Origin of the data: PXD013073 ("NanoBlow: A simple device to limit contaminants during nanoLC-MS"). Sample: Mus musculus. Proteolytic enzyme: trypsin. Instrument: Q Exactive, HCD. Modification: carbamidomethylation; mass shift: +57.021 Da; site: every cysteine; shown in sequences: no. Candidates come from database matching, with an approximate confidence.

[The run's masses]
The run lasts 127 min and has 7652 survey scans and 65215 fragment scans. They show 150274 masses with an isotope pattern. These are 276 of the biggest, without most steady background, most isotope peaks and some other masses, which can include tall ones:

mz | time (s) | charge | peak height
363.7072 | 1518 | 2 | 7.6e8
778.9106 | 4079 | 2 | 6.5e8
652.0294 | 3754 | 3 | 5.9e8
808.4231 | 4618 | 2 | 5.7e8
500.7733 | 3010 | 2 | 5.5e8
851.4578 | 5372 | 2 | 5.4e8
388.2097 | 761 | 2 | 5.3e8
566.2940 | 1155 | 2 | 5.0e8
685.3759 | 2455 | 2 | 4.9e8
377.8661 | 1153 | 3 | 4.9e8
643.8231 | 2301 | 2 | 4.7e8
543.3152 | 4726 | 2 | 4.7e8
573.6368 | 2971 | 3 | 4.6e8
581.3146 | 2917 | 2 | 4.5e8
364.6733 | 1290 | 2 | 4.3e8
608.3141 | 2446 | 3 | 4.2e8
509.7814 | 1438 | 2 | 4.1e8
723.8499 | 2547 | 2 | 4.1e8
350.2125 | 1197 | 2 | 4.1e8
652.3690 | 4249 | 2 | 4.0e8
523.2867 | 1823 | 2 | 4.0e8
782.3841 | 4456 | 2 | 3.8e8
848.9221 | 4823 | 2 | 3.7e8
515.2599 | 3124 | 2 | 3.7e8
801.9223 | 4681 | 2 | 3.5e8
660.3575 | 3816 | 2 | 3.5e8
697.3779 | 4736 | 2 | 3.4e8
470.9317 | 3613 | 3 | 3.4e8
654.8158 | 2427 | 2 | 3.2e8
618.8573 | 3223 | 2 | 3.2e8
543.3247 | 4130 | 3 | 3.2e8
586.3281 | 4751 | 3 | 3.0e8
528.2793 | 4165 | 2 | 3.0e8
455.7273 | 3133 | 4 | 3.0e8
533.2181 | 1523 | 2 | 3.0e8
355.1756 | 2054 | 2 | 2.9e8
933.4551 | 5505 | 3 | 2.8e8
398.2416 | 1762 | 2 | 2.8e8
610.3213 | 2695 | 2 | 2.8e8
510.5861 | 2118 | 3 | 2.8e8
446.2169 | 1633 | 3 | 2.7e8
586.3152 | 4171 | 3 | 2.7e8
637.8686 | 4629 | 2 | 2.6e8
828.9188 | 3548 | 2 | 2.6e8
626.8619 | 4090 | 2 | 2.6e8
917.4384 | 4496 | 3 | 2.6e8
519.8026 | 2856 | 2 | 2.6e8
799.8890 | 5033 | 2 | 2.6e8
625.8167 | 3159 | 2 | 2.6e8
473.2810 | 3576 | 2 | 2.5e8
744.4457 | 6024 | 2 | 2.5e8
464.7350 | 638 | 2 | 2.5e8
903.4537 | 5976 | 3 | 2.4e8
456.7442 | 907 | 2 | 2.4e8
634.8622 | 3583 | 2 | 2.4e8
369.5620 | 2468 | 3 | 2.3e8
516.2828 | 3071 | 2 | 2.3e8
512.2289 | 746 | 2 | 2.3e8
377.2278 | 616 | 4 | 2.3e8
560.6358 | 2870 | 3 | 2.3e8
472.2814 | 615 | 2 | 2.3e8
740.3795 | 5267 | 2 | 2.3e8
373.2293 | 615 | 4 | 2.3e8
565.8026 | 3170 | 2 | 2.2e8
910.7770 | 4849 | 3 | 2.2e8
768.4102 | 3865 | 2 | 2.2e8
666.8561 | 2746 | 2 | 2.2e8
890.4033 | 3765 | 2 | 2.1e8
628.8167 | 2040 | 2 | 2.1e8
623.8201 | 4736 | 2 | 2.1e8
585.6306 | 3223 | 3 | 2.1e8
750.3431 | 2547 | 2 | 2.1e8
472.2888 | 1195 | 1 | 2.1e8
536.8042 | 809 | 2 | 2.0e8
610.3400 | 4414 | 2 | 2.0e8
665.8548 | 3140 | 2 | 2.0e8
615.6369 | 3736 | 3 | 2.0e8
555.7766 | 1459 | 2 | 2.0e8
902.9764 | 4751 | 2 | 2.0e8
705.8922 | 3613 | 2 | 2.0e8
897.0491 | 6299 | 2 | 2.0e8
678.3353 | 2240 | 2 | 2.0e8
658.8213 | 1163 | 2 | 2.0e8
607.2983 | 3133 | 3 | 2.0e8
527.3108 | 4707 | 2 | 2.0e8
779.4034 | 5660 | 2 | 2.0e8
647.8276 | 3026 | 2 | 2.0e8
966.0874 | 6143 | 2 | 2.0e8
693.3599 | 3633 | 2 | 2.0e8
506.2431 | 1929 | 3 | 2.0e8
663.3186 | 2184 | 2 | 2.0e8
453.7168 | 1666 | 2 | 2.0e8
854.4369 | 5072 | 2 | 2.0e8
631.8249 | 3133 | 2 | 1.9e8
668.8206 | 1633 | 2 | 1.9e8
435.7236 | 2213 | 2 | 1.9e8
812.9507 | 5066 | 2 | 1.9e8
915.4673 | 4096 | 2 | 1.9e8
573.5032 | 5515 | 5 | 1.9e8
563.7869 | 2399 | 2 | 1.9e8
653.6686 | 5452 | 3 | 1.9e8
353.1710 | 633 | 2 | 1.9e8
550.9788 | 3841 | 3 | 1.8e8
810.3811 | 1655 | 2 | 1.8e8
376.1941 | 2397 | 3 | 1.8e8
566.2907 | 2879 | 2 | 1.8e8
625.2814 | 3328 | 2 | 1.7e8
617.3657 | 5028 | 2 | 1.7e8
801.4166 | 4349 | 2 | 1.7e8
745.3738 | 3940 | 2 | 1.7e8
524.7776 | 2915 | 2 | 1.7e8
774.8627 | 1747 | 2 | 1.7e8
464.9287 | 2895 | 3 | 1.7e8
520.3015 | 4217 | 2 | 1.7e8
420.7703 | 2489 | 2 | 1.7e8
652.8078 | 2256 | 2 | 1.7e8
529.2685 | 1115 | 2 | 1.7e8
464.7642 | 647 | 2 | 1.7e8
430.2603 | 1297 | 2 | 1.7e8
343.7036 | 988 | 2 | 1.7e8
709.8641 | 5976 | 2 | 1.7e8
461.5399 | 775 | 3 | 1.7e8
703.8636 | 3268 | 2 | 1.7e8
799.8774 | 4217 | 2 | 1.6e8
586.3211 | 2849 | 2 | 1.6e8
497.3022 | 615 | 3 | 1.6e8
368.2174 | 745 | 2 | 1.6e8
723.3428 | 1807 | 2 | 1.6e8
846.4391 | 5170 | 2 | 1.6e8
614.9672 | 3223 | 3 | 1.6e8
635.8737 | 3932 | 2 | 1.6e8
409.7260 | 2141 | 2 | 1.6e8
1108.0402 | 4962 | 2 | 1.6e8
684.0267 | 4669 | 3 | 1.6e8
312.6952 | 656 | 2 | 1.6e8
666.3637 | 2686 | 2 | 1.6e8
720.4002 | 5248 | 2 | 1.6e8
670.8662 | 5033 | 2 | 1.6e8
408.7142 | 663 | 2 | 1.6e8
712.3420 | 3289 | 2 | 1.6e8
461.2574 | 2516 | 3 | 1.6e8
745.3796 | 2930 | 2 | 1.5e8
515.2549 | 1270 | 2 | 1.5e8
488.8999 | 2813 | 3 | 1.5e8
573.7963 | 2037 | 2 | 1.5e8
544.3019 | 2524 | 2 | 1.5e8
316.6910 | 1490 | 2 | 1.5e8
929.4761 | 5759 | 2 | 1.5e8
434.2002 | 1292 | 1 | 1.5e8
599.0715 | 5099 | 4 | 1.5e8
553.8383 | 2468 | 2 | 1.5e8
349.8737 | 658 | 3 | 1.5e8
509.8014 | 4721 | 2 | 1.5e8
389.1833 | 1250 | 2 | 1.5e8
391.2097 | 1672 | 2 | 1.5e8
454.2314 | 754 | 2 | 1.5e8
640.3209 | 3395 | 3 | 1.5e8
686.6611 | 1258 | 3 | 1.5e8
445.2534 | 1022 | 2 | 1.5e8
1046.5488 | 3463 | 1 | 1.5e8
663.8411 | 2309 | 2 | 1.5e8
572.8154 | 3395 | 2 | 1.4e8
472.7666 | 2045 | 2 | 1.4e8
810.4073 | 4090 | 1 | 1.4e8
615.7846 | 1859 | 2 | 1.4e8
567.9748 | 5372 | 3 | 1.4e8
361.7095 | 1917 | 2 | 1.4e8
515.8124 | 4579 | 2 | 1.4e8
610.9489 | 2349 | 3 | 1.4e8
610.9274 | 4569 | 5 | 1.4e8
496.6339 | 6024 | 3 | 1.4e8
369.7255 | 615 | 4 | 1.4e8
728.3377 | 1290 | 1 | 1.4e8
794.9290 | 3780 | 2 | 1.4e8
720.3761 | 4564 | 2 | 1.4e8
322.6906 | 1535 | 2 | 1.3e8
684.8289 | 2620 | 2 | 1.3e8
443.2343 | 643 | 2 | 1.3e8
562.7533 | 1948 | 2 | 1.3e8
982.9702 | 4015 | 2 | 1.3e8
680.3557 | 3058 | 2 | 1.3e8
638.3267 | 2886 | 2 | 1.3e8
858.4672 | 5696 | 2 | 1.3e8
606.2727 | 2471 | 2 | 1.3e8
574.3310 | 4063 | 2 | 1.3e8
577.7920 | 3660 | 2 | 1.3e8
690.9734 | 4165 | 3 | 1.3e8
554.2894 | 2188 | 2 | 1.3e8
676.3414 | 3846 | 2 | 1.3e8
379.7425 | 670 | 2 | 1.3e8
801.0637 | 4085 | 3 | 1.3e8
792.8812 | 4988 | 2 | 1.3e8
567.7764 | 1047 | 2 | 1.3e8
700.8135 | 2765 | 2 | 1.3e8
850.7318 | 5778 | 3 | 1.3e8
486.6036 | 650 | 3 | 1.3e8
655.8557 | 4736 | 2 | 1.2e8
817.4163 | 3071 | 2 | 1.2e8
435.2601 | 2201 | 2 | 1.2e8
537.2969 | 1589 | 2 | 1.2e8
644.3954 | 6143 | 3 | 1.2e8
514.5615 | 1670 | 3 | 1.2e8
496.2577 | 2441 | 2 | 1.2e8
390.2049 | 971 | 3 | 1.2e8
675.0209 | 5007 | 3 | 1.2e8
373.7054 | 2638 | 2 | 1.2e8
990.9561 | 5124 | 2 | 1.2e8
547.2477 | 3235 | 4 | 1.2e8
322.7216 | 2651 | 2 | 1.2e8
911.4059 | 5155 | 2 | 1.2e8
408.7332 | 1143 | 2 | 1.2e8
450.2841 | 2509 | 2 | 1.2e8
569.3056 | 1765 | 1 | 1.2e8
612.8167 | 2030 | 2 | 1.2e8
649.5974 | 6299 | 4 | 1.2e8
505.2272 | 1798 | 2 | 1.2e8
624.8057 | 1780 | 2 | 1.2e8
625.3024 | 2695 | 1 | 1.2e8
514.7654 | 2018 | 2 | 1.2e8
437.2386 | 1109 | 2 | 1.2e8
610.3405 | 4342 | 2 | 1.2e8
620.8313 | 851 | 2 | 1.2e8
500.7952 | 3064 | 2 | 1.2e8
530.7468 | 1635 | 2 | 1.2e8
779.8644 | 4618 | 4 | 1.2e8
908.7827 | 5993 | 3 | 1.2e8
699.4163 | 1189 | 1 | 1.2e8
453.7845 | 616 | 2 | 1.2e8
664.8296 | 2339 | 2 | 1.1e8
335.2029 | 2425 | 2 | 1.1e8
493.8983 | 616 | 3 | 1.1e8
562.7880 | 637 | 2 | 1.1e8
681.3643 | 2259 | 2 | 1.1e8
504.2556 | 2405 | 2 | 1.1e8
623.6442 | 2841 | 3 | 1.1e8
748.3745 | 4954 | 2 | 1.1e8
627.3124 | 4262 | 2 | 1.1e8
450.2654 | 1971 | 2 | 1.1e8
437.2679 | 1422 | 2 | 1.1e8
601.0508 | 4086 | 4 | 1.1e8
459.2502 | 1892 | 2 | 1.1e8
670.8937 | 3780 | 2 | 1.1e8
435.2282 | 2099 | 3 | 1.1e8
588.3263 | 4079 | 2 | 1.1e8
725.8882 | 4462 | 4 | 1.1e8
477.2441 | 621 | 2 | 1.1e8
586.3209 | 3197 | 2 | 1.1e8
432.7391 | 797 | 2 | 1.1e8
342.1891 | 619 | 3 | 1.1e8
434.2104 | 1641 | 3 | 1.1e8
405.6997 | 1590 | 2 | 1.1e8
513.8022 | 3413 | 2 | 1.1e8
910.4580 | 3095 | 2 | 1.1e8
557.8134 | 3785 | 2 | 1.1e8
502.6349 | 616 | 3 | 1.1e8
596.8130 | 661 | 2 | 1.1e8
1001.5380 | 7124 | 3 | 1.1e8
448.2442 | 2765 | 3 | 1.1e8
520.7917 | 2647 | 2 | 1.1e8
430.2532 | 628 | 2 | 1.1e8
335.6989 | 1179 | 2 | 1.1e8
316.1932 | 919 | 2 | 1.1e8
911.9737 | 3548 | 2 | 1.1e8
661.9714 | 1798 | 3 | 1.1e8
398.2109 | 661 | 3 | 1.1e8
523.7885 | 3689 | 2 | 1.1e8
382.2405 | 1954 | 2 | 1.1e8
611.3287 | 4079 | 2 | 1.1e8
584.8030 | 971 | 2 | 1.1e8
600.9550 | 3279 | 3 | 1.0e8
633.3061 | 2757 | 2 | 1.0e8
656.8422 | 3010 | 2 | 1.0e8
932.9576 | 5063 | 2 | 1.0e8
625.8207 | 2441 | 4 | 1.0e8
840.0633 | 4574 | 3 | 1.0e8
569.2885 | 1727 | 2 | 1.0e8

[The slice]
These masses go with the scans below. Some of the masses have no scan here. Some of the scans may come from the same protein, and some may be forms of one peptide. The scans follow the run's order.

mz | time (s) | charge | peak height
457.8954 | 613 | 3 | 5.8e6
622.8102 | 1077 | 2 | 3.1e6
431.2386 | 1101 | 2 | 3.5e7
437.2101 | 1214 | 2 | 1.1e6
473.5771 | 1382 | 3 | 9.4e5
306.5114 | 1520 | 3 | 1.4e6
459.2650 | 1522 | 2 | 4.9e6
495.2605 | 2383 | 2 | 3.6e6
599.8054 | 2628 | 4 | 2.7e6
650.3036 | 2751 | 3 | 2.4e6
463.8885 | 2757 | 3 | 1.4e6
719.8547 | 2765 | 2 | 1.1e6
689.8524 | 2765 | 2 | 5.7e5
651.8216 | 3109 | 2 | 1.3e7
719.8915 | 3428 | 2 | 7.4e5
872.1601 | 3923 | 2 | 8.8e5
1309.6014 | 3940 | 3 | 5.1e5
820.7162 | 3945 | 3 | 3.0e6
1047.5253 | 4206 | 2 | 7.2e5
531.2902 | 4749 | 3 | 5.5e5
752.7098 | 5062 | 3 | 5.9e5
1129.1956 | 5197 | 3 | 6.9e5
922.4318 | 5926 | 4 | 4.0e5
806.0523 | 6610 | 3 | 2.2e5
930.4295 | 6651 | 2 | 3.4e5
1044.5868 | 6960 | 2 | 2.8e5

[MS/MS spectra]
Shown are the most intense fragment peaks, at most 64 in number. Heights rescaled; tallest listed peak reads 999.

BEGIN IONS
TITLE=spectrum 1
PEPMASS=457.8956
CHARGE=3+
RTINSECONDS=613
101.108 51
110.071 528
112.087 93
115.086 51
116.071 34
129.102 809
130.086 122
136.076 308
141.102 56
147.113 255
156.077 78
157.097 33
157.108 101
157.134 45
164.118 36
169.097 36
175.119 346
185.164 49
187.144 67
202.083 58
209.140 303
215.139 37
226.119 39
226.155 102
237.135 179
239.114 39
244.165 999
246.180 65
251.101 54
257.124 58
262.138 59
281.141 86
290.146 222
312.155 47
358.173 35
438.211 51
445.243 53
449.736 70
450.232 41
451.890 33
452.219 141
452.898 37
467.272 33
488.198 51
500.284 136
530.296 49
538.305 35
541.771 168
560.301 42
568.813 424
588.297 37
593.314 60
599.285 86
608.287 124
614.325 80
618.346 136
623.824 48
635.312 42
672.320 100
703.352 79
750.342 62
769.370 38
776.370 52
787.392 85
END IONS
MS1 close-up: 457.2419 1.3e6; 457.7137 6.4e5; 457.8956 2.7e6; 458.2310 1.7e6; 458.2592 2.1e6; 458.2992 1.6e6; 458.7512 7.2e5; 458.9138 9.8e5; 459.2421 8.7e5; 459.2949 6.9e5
Sequence: RPAAAASADRDDR 0.99
Protein: Breakpoint cluster region protein (Bcr, Q6PAJ1)
Ions assigned:
mz,ion
175.119,y1
290.146,y2
281.141,y4++
608.287,y12++
467.272,b5
538.305,b6
541.771,b11++
599.285,b12++
157.108,y1-H2O
237.135,b2-NH3
451.890,parent-H2O+++
452.219,parent-NH3+++
112.087,imm. R-NH3

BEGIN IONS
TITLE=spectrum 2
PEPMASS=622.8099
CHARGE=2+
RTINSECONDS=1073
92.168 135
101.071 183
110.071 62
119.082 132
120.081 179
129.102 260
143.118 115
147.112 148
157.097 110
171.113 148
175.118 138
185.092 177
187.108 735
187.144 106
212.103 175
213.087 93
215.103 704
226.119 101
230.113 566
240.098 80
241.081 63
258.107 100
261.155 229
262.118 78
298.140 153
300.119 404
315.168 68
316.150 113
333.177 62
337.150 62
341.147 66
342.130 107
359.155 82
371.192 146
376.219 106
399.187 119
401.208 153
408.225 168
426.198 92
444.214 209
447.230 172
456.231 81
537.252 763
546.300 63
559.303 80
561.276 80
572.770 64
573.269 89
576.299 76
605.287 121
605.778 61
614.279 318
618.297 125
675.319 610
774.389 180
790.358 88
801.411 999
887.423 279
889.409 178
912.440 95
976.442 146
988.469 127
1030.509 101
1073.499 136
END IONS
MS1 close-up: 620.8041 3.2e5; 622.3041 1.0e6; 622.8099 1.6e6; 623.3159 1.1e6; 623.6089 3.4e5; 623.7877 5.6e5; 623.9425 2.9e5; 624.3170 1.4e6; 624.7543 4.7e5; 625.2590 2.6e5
Sequence: DVTQPQAEGTAK 0.99
Protein: Protein piccolo (Pclo, Q9QYX7)
Ions assigned:
mz,ion
147.112,y1
376.219,y4
576.299,y6
801.411,y8
401.208,y8++
1030.509,y10
215.103,b2
316.150,b3
444.214,b4
129.102,y1-H2O
912.440,y9-NH3
456.231,y9-H2O++
298.140,b3-H2O
426.198,b4-H2O
187.108,a2
212.103,int GTA-H2O
230.113,int GTA
240.098,int AEG-H2O
258.107,int AEG
359.155,int AEGT
101.071,imm. Q

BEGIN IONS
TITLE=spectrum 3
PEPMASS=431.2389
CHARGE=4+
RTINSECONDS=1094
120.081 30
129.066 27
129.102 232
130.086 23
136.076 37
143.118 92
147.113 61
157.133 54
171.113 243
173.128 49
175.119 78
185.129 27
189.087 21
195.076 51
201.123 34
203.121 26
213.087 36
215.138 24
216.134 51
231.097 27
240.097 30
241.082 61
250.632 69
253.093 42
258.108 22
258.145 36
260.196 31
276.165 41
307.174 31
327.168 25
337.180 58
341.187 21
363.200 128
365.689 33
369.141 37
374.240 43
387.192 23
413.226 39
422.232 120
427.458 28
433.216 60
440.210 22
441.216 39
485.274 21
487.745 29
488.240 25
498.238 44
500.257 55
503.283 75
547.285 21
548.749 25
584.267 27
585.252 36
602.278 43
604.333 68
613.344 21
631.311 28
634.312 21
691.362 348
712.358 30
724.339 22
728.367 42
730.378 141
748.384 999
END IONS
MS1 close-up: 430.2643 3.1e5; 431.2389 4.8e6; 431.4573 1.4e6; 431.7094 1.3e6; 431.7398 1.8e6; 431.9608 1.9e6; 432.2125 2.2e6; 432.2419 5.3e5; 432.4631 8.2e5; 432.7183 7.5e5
Sequence: ITERDKRPEGYNLK at M+3 0.35; else TAVEFLSKAVDSPNIK at M+3 0.10
The fragments do not clearly separate these candidates.
Ions assigned (top candidate):
mz,ion
147.113,y1
260.196,y2
374.240,y3
215.138,b2
730.378,b12++
129.102,y1-H2O
130.086,y1-NH3
363.200,b6-H2O++
136.076,imm. Y

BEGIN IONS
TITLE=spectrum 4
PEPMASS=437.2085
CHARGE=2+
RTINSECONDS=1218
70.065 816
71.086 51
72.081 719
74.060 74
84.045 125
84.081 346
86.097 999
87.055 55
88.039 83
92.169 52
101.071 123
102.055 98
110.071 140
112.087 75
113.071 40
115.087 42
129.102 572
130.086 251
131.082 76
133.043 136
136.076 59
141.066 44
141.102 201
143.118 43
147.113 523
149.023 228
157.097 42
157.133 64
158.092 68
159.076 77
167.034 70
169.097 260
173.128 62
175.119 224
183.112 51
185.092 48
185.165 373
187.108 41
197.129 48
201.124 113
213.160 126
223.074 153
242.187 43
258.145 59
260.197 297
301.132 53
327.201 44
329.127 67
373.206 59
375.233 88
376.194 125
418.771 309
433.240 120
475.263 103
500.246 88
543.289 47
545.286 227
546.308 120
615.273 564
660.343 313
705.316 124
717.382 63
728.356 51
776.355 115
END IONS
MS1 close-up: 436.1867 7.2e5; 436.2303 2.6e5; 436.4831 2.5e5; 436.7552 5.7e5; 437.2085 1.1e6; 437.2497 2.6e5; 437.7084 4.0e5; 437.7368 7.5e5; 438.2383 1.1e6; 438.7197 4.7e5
Sequence: PACPLCR 0.30
Protein: Protein piccolo (Pclo, Q9QYX7), if the peptide is right
Ions assigned:
mz,ion
175.119,y1
545.286,y4
705.316,y5
776.355,y6
169.097,b2
329.127,b3
158.092,y1-NH3
141.102,a2
301.132,a3
70.065,imm. P
86.097,imm. L/I
112.087,imm. R-NH3
133.043,imm. C(cam)

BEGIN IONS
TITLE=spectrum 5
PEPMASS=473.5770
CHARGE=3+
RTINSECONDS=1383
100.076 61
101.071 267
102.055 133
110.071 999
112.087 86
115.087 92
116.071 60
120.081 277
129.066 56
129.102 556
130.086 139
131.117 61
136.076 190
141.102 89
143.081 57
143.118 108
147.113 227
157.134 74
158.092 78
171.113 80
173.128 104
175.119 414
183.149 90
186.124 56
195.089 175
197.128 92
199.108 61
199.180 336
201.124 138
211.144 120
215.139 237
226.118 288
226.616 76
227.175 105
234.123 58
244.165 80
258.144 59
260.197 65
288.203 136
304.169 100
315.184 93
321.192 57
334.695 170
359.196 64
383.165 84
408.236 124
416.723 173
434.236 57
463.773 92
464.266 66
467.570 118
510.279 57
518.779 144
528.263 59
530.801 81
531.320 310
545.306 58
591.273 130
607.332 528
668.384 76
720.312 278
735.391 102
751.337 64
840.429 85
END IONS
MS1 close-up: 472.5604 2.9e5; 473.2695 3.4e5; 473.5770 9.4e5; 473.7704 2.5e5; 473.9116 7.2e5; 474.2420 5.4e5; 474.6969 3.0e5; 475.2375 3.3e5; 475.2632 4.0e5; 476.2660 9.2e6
Sequence: HGTSPVGDHGSLVR 0.90
Protein: Isoform 12 of Potassium voltage-gated channel subfamily KQT member 2 (Kcnq2, Q9Z351-12) (or a close relative)
Ions assigned:
mz,ion
175.119,y1
531.320,y5
668.384,y6
334.695,y6++
840.429,y8
518.779,y10++
195.089,b2
383.165,b4
751.337,b8
158.092,y1-NH3
467.570,parent-H2O+++
258.144,int GSL
110.071,imm. H
112.087,imm. R-NH3

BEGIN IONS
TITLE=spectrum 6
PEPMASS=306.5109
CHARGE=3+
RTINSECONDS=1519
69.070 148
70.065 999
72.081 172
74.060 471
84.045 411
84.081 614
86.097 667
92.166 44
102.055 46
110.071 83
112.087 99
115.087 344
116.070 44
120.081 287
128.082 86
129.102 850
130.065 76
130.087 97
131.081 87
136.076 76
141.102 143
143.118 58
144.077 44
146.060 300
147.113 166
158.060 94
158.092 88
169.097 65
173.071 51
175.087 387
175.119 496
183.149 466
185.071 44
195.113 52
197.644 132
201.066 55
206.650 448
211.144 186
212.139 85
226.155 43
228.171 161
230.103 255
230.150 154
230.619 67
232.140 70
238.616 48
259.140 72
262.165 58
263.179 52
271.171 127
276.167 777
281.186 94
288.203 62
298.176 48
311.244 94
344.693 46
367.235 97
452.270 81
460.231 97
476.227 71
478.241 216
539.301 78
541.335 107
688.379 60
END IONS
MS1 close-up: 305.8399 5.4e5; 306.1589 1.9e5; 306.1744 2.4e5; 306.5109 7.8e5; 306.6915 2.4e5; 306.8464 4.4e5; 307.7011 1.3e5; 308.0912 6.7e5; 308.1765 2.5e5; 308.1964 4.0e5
Sequence: TKPIW[+15.9949]TR 0.90
Protein: Heat shock protein HSP 90-alpha (Hsp90aa1, P07901) (or a close relative)
Ions assigned:
mz,ion
175.119,y1
276.167,y2
478.241,y3
688.379,y5
344.693,y5++
230.150,b2
158.092,y1-NH3
259.140,y2-NH3
460.231,y3-H2O
230.619,y3-H2O++
212.139,b2-H2O
74.060,a1
70.065,imm. P
84.081,imm. K-NH3
86.097,imm. L/I
112.087,imm. R-NH3

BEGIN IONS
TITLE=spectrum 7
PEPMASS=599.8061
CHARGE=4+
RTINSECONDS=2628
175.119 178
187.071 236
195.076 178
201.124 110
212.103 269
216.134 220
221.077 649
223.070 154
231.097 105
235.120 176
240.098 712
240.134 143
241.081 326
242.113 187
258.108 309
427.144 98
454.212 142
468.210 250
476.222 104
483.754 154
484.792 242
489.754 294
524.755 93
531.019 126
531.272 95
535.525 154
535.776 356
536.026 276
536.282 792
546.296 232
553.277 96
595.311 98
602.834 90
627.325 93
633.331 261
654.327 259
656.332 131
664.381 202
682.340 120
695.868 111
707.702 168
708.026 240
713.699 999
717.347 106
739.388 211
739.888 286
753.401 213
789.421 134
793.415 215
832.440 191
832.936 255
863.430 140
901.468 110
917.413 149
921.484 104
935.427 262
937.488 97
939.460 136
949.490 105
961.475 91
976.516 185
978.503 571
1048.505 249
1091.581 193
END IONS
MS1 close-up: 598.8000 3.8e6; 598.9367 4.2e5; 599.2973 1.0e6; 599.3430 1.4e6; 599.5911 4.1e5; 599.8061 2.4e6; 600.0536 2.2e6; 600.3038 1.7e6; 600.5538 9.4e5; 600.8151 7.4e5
Sequence: EQPGSPHSVSGEILGQEKPTYR 0.99
Protein: Protein piccolo (Pclo, Q9QYX7)
Ions assigned:
mz,ion
175.119,y1
536.282,y4
664.381,y5
793.415,y6
921.484,y7
978.503,y8
489.754,y8++
1091.581,y9
546.296,y9++
602.834,y10++
695.868,y12++
739.388,y13++
832.440,y15++
949.490,y17++
633.331,y17+++
713.699,y20+++
535.525,y20++++
258.108,b2
961.475,y8-NH3
240.098,b2-H2O
241.081,b2-NH3
187.071,int GE
235.120,int PH
242.113,int PGS
476.222,int PGSPH
535.776,y20++++ 13C
536.026,y20++++ 13C2
739.888,y13++ 13C
832.936,y15++ 13C

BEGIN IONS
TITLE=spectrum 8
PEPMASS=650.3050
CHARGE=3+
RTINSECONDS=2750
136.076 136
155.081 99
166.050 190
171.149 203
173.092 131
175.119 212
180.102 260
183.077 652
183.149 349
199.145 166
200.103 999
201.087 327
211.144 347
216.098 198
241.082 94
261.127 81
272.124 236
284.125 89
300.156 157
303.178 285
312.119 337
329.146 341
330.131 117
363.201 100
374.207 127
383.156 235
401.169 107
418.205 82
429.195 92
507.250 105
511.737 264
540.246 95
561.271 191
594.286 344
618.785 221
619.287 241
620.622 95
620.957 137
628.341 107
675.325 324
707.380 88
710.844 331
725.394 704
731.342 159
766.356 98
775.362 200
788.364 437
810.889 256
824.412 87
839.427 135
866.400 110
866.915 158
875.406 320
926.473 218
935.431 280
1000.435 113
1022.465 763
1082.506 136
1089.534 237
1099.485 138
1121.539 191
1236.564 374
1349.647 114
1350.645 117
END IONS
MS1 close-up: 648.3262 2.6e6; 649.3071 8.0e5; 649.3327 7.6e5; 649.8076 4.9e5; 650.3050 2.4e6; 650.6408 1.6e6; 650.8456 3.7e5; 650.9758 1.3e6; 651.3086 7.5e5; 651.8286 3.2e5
Sequence: AQEAEALDVSFGHSSSSAR 0.99
Protein: Protein piccolo (Pclo, Q9QYX7)
Ions assigned:
mz,ion
175.119,y1
507.250,y5
594.286,y6
731.342,y7
788.364,y8
935.431,y9
1022.465,y10
511.737,y10++
1121.539,y11
561.271,y11++
1236.564,y12
618.785,y12++
1349.647,y13
675.325,y13++
710.844,y14++
775.362,y15++
810.889,y16++
875.406,y17++
200.103,b2
329.146,b3
766.356,y15-H2O++
866.400,y17-H2O++
183.077,b2-NH3
312.119,b3-NH3
383.156,b4-NH3
173.092,int EA-CO
201.087,int EA
272.124,int AEA
300.156,int ALD
330.131,int EAE
401.169,int EAEA
429.195,int EALD
619.287,y12++ 13C
1350.645,y13 13C

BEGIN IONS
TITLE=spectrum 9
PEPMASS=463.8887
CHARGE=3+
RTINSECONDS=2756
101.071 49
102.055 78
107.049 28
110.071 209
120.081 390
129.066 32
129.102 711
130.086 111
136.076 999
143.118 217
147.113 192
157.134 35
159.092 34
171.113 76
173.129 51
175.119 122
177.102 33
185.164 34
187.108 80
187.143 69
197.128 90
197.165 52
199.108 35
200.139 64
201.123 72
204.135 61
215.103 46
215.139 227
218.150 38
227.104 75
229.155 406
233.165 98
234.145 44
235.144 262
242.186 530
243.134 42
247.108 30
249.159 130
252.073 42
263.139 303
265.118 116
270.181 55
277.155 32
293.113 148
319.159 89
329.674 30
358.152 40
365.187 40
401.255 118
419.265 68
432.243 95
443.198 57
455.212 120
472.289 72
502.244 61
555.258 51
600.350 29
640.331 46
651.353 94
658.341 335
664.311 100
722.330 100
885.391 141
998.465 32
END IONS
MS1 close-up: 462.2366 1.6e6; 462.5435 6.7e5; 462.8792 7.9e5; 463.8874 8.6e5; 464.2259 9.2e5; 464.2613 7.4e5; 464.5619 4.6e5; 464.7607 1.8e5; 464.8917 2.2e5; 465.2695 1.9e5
Sequence: VYEIYGYHMSK 0.99
Protein: Glucose 1,6-bisphosphate synthase (Pgm2l1, Q8CAA7)
Ions assigned:
mz,ion
147.113,y1
234.145,y2
365.187,y3
502.244,y4
722.330,y6
885.391,y7
443.198,y7++
263.139,b2
129.102,y1-H2O
130.086,y1-NH3
555.258,y9-H2O++
235.144,a2
358.152,int GYH
102.055,imm. E
110.071,imm. H
136.076,imm. Y

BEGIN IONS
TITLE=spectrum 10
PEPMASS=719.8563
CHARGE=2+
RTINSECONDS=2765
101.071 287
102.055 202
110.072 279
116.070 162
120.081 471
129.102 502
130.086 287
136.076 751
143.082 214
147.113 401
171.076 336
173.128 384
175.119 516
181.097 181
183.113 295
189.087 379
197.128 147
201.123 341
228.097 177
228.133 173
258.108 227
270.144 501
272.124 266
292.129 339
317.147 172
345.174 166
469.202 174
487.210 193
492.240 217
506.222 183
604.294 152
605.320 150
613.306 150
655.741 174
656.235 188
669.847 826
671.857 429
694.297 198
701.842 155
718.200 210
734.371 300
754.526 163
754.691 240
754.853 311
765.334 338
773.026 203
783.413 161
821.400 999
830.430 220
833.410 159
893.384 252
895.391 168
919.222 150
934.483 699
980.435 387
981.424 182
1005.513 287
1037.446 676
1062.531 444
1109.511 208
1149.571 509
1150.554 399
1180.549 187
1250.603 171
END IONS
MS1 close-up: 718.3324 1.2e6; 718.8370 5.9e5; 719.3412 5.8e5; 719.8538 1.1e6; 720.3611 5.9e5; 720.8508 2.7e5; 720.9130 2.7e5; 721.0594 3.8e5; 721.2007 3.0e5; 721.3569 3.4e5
Sequence: TSTSGAISELTESR 0.99
Protein: Cytospin-B (Specc1, Q5SXY1)
Ions assigned:
mz,ion
175.119,y1
492.240,y4
605.320,y5
734.371,y6
821.400,y7
934.483,y8
1005.513,y9
1062.531,y10
1149.571,y11
1250.603,y12
189.087,b2
171.076,b2-H2O
272.124,b3-H2O
487.210,b6-H2O
317.147,int TSGA
102.055,imm. E

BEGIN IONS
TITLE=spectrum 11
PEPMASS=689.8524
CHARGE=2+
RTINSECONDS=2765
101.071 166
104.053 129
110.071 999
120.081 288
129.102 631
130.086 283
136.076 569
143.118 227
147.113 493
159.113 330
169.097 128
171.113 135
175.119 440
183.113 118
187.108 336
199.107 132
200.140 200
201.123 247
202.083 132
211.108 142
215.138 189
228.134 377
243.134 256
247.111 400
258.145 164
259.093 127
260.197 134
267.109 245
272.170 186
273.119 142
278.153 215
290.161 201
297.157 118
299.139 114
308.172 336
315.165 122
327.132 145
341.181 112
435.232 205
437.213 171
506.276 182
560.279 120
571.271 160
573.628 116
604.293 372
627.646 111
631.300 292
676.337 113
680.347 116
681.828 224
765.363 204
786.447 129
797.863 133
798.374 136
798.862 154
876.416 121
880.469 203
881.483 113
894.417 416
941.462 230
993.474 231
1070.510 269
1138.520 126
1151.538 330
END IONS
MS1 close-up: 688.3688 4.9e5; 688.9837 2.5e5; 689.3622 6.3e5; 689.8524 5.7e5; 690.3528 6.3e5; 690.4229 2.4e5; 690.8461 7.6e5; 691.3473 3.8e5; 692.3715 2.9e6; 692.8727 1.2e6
Sequence: LNSAVECVAYPR 0.90
Protein: Adenylyltransferase and sulfurtransferase MOCS3 (Mocs3, A2BDX3)
Ions assigned:
mz,ion
175.119,y1
272.170,y2
435.232,y3
506.276,y4
765.363,y6
894.417,y7
993.474,y8
1151.538,y10
228.134,b2
315.165,b3
876.416,y7-H2O
211.108,b2-NH3
297.157,b3-H2O
200.140,a2
258.145,int SAV
273.119,int NSA
136.076,imm. Y

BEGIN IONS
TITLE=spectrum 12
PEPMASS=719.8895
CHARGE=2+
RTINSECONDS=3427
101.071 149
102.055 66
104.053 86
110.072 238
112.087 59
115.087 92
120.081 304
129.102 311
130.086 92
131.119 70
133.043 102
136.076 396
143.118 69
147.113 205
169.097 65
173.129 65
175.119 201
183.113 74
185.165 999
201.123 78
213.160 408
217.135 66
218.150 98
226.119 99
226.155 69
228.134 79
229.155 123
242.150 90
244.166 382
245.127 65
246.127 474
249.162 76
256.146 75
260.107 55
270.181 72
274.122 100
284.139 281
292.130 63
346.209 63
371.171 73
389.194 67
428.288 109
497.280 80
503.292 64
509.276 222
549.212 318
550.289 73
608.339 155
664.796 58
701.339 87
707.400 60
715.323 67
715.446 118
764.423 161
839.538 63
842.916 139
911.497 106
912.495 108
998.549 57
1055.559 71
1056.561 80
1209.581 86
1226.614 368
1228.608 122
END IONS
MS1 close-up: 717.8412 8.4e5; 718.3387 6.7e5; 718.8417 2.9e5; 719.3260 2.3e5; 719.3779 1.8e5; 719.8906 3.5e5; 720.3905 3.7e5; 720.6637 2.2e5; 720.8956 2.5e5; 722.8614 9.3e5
Sequence: VIGNGSFGVVYQAK 0.99
Protein: Glycogen synthase kinase-3 beta (Gsk3b, Q9WV60)
Ions assigned:
mz,ion
147.113,y1
218.150,y2
346.209,y3
509.276,y4
608.339,y5
707.400,y6
764.423,y7
911.497,y8
1055.559,y10
1226.614,y12
213.160,b2
270.181,b3
129.102,y1-H2O
130.086,y1-NH3
201.123,y2-NH3
1209.581,y12-NH3
912.495,b10-H2O
185.165,a2
292.130,int YQ
101.071,imm. Q
120.081,imm. F
136.076,imm. Y
1056.561,y10 13C

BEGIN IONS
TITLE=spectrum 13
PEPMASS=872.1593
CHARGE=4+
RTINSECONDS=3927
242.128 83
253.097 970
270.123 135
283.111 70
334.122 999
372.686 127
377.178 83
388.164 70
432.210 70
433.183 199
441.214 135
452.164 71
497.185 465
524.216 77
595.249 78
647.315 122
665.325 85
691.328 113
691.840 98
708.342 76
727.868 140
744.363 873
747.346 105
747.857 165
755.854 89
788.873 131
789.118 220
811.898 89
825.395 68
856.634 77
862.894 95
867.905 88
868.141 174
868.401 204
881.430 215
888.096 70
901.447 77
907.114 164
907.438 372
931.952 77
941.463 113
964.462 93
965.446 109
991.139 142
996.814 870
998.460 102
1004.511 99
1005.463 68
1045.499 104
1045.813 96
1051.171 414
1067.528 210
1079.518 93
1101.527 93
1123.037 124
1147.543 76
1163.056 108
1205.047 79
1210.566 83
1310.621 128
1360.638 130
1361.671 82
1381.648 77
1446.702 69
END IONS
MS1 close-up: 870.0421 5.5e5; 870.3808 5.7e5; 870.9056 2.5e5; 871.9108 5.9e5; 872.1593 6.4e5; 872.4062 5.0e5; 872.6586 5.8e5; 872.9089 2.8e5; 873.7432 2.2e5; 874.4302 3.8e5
Sequence: WM[+15.9949]YPGDGPLQSNDKEQLQAGWSVHPGAQTDR at M+1 0.40; else WM[+15.9949]YPGDGPLQSN[+0.9840]DKEQLQAGWSVHPGAQTDR 0.25; else WM[+15.9949]YPGDGPLQSNDKEQLQ[+0.9840]AGWSVHPGAQTDR 0.10; else W[+15.9949]MYPGDGPLQSN[+0.9840]DKEQLQAGWSVHPGAQTDR 0.05
Protein: Rabphilin-3A (Rph3a, P47708), if the peptide is right
Ions assigned (top candidate):
mz,ion
647.315,y6
744.363,y7
372.686,y7++
881.430,y8
441.214,y8++
1067.528,y10
1310.621,y12
1381.648,y13
691.328,y13++
811.898,y15++
1004.511,y18++
708.342,y19+++
888.096,y24+++
907.114,y25+++
964.462,y27+++
996.814,y28+++
747.857,y28++++
1051.171,y29+++
334.122,b2
497.185,b3
432.210,y8-H2O++
931.952,y17-NH3++
270.123,b2-CH4SO

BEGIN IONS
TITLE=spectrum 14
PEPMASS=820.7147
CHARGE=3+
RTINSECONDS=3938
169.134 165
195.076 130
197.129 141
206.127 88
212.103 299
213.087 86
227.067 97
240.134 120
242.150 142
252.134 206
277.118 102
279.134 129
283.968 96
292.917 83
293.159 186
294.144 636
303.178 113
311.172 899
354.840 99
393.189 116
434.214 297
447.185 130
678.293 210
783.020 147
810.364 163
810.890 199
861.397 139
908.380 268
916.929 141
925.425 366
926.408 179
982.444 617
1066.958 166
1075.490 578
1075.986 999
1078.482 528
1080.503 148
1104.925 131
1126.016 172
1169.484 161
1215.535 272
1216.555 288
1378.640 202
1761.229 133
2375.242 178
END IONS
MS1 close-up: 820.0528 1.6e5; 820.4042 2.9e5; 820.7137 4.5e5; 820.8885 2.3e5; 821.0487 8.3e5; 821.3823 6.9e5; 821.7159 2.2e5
Sequence: NPVWNETLQYHGITEEDMQR 0.99
Protein: Rabphilin-3A (Rph3a, P47708)
Ions assigned:
mz,ion
303.178,y2
434.214,y3
678.293,y5
908.380,y7
1078.482,y9
1215.535,y10
925.425,y15++
982.444,y16++
1075.490,y17++
212.103,b2
311.172,b3
1066.958,y17-NH3++
195.076,b2-NH3
293.159,b3-H2O
294.144,b3-NH3
169.134,int PV-CO
197.129,int PV
242.150,int LQ
1075.986,y17++ 13C

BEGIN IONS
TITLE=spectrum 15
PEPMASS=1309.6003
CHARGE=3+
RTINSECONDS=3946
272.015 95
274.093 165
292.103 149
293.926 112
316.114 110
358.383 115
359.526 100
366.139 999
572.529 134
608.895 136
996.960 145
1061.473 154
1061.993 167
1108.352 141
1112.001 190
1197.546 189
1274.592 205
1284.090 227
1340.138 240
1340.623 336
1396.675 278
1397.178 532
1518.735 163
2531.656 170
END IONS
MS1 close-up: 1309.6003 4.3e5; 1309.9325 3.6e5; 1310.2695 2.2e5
Sequence: RAACEQLHQQQQQQ[+0.9840]QEETTAATLLLQGEEEGEED 0.05; else RAACEQLHQQQQQ[+0.9840]QQEETTAATLLLQGEEEGEED 0.05; else RAACEQLHQQ[+0.9840]QQQQQEETTAATLLLQGEEEGEED 0.05; else RAACEQLHQ[+0.9840]QQQQQQEETTAATLLLQGEEEGEED 0.05
The doubt is over which residue is modified.
Protein: Transcriptional activator protein Pur-alpha (Pura, P42669), if the peptide is right
Ions assigned (top candidate):
mz,ion
996.960,b16++
1061.473,b17++
1112.001,b18++
1284.090,b22++
1340.623,b23++
1397.178,b24++
316.114,int GEE

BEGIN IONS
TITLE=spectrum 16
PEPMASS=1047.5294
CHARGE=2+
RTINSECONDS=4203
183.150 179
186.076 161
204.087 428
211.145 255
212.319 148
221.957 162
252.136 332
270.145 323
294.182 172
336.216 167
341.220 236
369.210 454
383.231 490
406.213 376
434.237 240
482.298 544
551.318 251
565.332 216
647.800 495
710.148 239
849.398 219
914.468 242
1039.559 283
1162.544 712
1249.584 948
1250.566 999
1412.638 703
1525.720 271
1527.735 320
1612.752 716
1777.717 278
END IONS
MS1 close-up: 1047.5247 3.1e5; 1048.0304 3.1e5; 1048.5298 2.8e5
Sequence: LPTAVSLYSPTDEQSVMQK 0.99
Protein: Protein piccolo (Pclo, Q9QYX7)
Ions assigned:
mz,ion
406.213,y3
1162.544,y10
1249.584,y11
1412.638,y12
1525.720,y13
1612.752,y14
211.145,b2
383.231,b4
482.298,b5
294.182,b3-H2O
551.318,b6-H2O
183.150,a2
252.136,int PTA-H2O
270.145,int PTA

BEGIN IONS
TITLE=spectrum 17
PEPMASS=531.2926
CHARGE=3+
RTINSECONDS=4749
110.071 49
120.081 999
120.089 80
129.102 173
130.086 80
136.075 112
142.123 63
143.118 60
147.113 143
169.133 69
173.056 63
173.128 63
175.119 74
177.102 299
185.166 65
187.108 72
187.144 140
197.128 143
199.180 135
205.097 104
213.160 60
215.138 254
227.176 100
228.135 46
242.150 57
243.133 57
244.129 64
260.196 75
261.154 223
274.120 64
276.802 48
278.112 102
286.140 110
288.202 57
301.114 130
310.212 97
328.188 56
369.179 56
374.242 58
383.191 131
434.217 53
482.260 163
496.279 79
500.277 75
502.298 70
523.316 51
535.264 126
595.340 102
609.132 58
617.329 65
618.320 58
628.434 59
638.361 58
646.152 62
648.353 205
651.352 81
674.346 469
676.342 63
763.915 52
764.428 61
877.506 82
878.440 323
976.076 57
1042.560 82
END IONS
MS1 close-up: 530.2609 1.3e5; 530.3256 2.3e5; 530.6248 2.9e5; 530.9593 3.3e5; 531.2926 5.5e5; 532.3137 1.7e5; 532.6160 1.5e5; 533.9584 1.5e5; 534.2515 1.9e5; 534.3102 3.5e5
Sequence: LTIVSTVGFGDQINK 0.99
Protein: Septin-6 (Septin6, Q9R1T4)
Ions assigned:
mz,ion
147.113,y1
261.154,y2
374.242,y3
502.298,y4
617.329,y5
674.346,y6
878.440,y8
215.138,b2
129.102,y1-H2O
130.086,y1-NH3
244.129,y2-NH3
197.128,b2-H2O
310.212,b3-H2O
187.144,a2
173.056,int GD
177.102,int GF-CO
185.166,int IV-CO
187.108,int VS
205.097,int GF
213.160,int IV
228.135,int IN
242.150,int QI
301.114,int GDQ
120.081,imm. F

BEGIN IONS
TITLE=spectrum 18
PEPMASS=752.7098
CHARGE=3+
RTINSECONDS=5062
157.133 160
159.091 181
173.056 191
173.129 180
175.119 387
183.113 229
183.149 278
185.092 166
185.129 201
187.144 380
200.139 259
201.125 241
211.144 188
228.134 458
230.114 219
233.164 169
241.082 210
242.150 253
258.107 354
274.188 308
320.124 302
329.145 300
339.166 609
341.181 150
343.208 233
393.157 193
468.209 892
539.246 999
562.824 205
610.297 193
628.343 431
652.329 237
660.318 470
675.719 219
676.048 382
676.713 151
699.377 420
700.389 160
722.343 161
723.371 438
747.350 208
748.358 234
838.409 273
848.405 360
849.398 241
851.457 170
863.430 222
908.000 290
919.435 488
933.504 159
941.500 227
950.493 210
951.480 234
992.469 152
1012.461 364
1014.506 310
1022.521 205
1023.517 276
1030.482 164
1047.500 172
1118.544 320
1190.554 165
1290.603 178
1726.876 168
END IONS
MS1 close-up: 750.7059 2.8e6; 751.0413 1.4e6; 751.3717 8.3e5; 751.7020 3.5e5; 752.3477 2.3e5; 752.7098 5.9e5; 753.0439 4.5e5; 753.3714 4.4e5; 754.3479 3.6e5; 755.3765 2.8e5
Sequence: [-17.0265]-QVQEAIAGISSAAQATSPTDEAK 0.99
Protein: Catenin alpha-2 (Ctnna2, Q61301)
Ions assigned:
mz,ion
660.318,y6
747.350,y7
848.405,y8
919.435,y9
1047.500,y10
1118.544,y11
1023.517,y21++
339.166,b3
468.209,b4
539.246,b5
652.329,b6
723.371,b7
200.139,y2-H2O
201.125,y2-NH3
1030.482,y10-NH3
1014.506,y21-H2O++
183.113,a2
230.114,int SAA
242.150,int IAG
329.145,int QEA

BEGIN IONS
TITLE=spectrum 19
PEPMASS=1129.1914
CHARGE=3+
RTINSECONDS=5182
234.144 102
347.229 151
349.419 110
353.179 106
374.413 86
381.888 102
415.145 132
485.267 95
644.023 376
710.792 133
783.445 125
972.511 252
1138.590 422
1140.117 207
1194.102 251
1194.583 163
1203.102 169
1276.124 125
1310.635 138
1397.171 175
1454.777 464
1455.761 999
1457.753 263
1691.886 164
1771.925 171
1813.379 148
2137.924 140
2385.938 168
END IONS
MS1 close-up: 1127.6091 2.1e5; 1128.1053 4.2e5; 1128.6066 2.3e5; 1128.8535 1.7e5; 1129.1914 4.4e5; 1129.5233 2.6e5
Sequence: unidentified

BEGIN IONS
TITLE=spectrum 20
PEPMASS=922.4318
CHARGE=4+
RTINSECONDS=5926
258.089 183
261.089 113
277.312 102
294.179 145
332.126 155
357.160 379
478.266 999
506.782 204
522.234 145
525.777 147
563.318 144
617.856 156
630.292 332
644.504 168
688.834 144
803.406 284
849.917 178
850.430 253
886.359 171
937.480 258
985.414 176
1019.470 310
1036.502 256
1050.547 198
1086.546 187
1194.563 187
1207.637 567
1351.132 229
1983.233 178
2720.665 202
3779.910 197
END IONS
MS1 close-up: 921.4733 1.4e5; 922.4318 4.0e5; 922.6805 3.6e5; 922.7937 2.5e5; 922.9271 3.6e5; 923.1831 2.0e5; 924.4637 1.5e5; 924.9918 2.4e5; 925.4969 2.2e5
Sequence: GQMEAIPCVVGDEEVWTSDIQYQ[+0.9840]LSPFNHAHK 0.20; else GQMEAIPCVVGDEEVWTSDIQ[+0.9840]YQLSPFNHAHK 0.20; else GQMEAIPCVVGDEEVWTSDIQYQLSPFNHAHK at M+1 0.10
Protein: Delta-1-pyrroline-5-carboxylate dehydrogenase, mitochondrial (Aldh4a1, Q8CHT0), if the peptide is right
Ions assigned (top candidate):
mz,ion
850.430,y7
1050.547,y9
525.777,y9++
849.917,y14++
1351.132,y23++
630.292,b6
332.126,int MEA
357.160,int PCV

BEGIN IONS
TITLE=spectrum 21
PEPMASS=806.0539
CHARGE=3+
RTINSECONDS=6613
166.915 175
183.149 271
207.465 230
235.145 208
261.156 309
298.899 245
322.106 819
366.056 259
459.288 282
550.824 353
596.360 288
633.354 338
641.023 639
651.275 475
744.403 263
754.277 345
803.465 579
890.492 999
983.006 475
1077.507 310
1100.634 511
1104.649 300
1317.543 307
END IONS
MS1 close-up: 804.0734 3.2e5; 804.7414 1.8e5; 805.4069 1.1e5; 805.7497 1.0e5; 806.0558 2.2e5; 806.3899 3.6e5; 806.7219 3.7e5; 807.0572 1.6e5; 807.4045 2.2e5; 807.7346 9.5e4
Sequence: SSM[+15.9949]MPGFFSDVNPLSAVSSVVNK 0.85
Protein: Protein piccolo (Pclo, Q9QYX7)
Ions assigned:
mz,ion
261.156,y2
459.288,y4
633.354,y6
803.465,y8
890.492,y9
1100.634,y11
550.824,y11++
322.106,b3
754.277,b7
651.275,int PGFFSD

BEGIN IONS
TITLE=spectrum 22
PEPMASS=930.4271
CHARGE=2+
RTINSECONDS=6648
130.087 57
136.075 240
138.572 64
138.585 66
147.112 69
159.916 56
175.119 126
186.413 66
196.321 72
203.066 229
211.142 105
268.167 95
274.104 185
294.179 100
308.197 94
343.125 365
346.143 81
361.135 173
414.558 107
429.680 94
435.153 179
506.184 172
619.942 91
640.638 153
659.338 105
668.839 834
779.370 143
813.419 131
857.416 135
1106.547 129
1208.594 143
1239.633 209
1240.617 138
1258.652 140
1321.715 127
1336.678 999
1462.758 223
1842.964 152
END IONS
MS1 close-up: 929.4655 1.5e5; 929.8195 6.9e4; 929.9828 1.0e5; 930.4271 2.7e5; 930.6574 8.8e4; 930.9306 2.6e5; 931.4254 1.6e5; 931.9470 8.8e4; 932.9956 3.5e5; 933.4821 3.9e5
Sequence: SDASYPPITDWFWFK 0.90
Protein: Basigin (Bsg, P18572)
Ions assigned:
mz,ion
147.112,y1
294.179,y2
1239.633,y9
1336.678,y10
668.839,y10++
203.066,b2
274.104,b3
361.135,b4
130.087,y1-NH3
343.125,b4-H2O
506.184,b5-H2O
211.142,int PI
308.197,int PPI
136.075,imm. Y

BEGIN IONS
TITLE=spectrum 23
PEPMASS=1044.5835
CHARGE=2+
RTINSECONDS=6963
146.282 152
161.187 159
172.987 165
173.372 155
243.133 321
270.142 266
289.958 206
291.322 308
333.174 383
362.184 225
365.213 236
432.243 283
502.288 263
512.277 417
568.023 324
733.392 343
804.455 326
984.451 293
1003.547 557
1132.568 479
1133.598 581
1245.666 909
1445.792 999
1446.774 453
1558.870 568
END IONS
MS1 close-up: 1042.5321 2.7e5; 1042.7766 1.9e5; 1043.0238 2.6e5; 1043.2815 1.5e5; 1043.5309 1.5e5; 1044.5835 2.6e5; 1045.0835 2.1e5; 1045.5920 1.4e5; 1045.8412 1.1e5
Sequence: LESTVLSILEAQASTLVGEK 0.90
Protein: Protein piccolo (Pclo, Q9QYX7)
Ions assigned:
mz,ion
333.174,y3
432.243,y4
804.455,y8
1003.547,y10
1132.568,y11
1245.666,y12
1445.792,y14
1558.870,y15
243.133,b2
512.277,b5-H2O

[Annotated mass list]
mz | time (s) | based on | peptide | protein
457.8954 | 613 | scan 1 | RPAAAASADRDDR | Bcr
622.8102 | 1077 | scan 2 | DVTQPQAEGTAK | Pclo
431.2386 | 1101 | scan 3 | ITERDKRPEGYNLK at M+3 (only a guess) | -
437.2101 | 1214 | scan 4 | PACPLCR (only a guess) | Pclo, if the peptide is right
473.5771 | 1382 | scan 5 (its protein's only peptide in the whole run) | HGTSPVGDHGSLVR | Kcnq2 (or a close relative) (rests on one peptide)
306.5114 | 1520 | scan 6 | TKPIW[+15.9949]TR | Hsp90aa1 (or a close relative)
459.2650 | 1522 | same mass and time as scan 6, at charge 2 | TKPIW[+15.9949]TR | Hsp90aa1 (or a close relative)
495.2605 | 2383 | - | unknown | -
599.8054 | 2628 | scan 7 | EQPGSPHSVSGEILGQEKPTYR | Pclo
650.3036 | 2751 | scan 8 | AQEAEALDVSFGHSSSSAR | Pclo
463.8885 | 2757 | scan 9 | VYEIYGYHMSK | Pgm2l1
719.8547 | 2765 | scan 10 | TSTSGAISELTESR | Specc1
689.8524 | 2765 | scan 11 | LNSAVECVAYPR | Mocs3
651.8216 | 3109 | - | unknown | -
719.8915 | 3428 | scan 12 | VIGNGSFGVVYQAK | Gsk3b
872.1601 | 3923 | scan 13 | WM[+15.9949]YPGDGPLQSNDKEQLQAGWSVHPGAQTDR at M+1 (only a guess) | Rph3a, if the peptide is right
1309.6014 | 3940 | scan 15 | RAACEQLHQQQQQQ[+0.9840]QEETTAATLLLQGEEEGEED (only a guess) | Pura, if the peptide is right
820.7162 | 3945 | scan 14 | NPVWNETLQYHGITEEDMQR | Rph3a
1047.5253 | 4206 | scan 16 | LPTAVSLYSPTDEQSVMQK | Pclo
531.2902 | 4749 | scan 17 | LTIVSTVGFGDQINK | Septin6
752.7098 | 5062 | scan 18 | [-17.0265]-QVQEAIAGISSAAQATSPTDEAK | Ctnna2
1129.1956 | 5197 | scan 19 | unknown | -
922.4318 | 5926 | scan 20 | GQMEAIPCVVGDEEVWTSDIQYQ[+0.9840]LSPFNHAHK (only a guess) | Aldh4a1, if the peptide is right
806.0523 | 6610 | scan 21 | SSM[+15.9949]MPGFFSDVNPLSAVSSVVNK | Pclo
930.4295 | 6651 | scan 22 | SDASYPPITDWFWFK | Bsg
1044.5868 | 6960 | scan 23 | LESTVLSILEAQASTLVGEK | Pclo

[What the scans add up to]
- Scans 2, 7, 8, 16, 21 and 23: 6 peptides of Protein piccolo (Pclo, Q9QYX7). These scans cover residues 147-169, 1253-1264, 1348-1367, 1821-1839, 2284-2305 and 4246-4264 of its 5068 residues. Scan 4 may belong here too.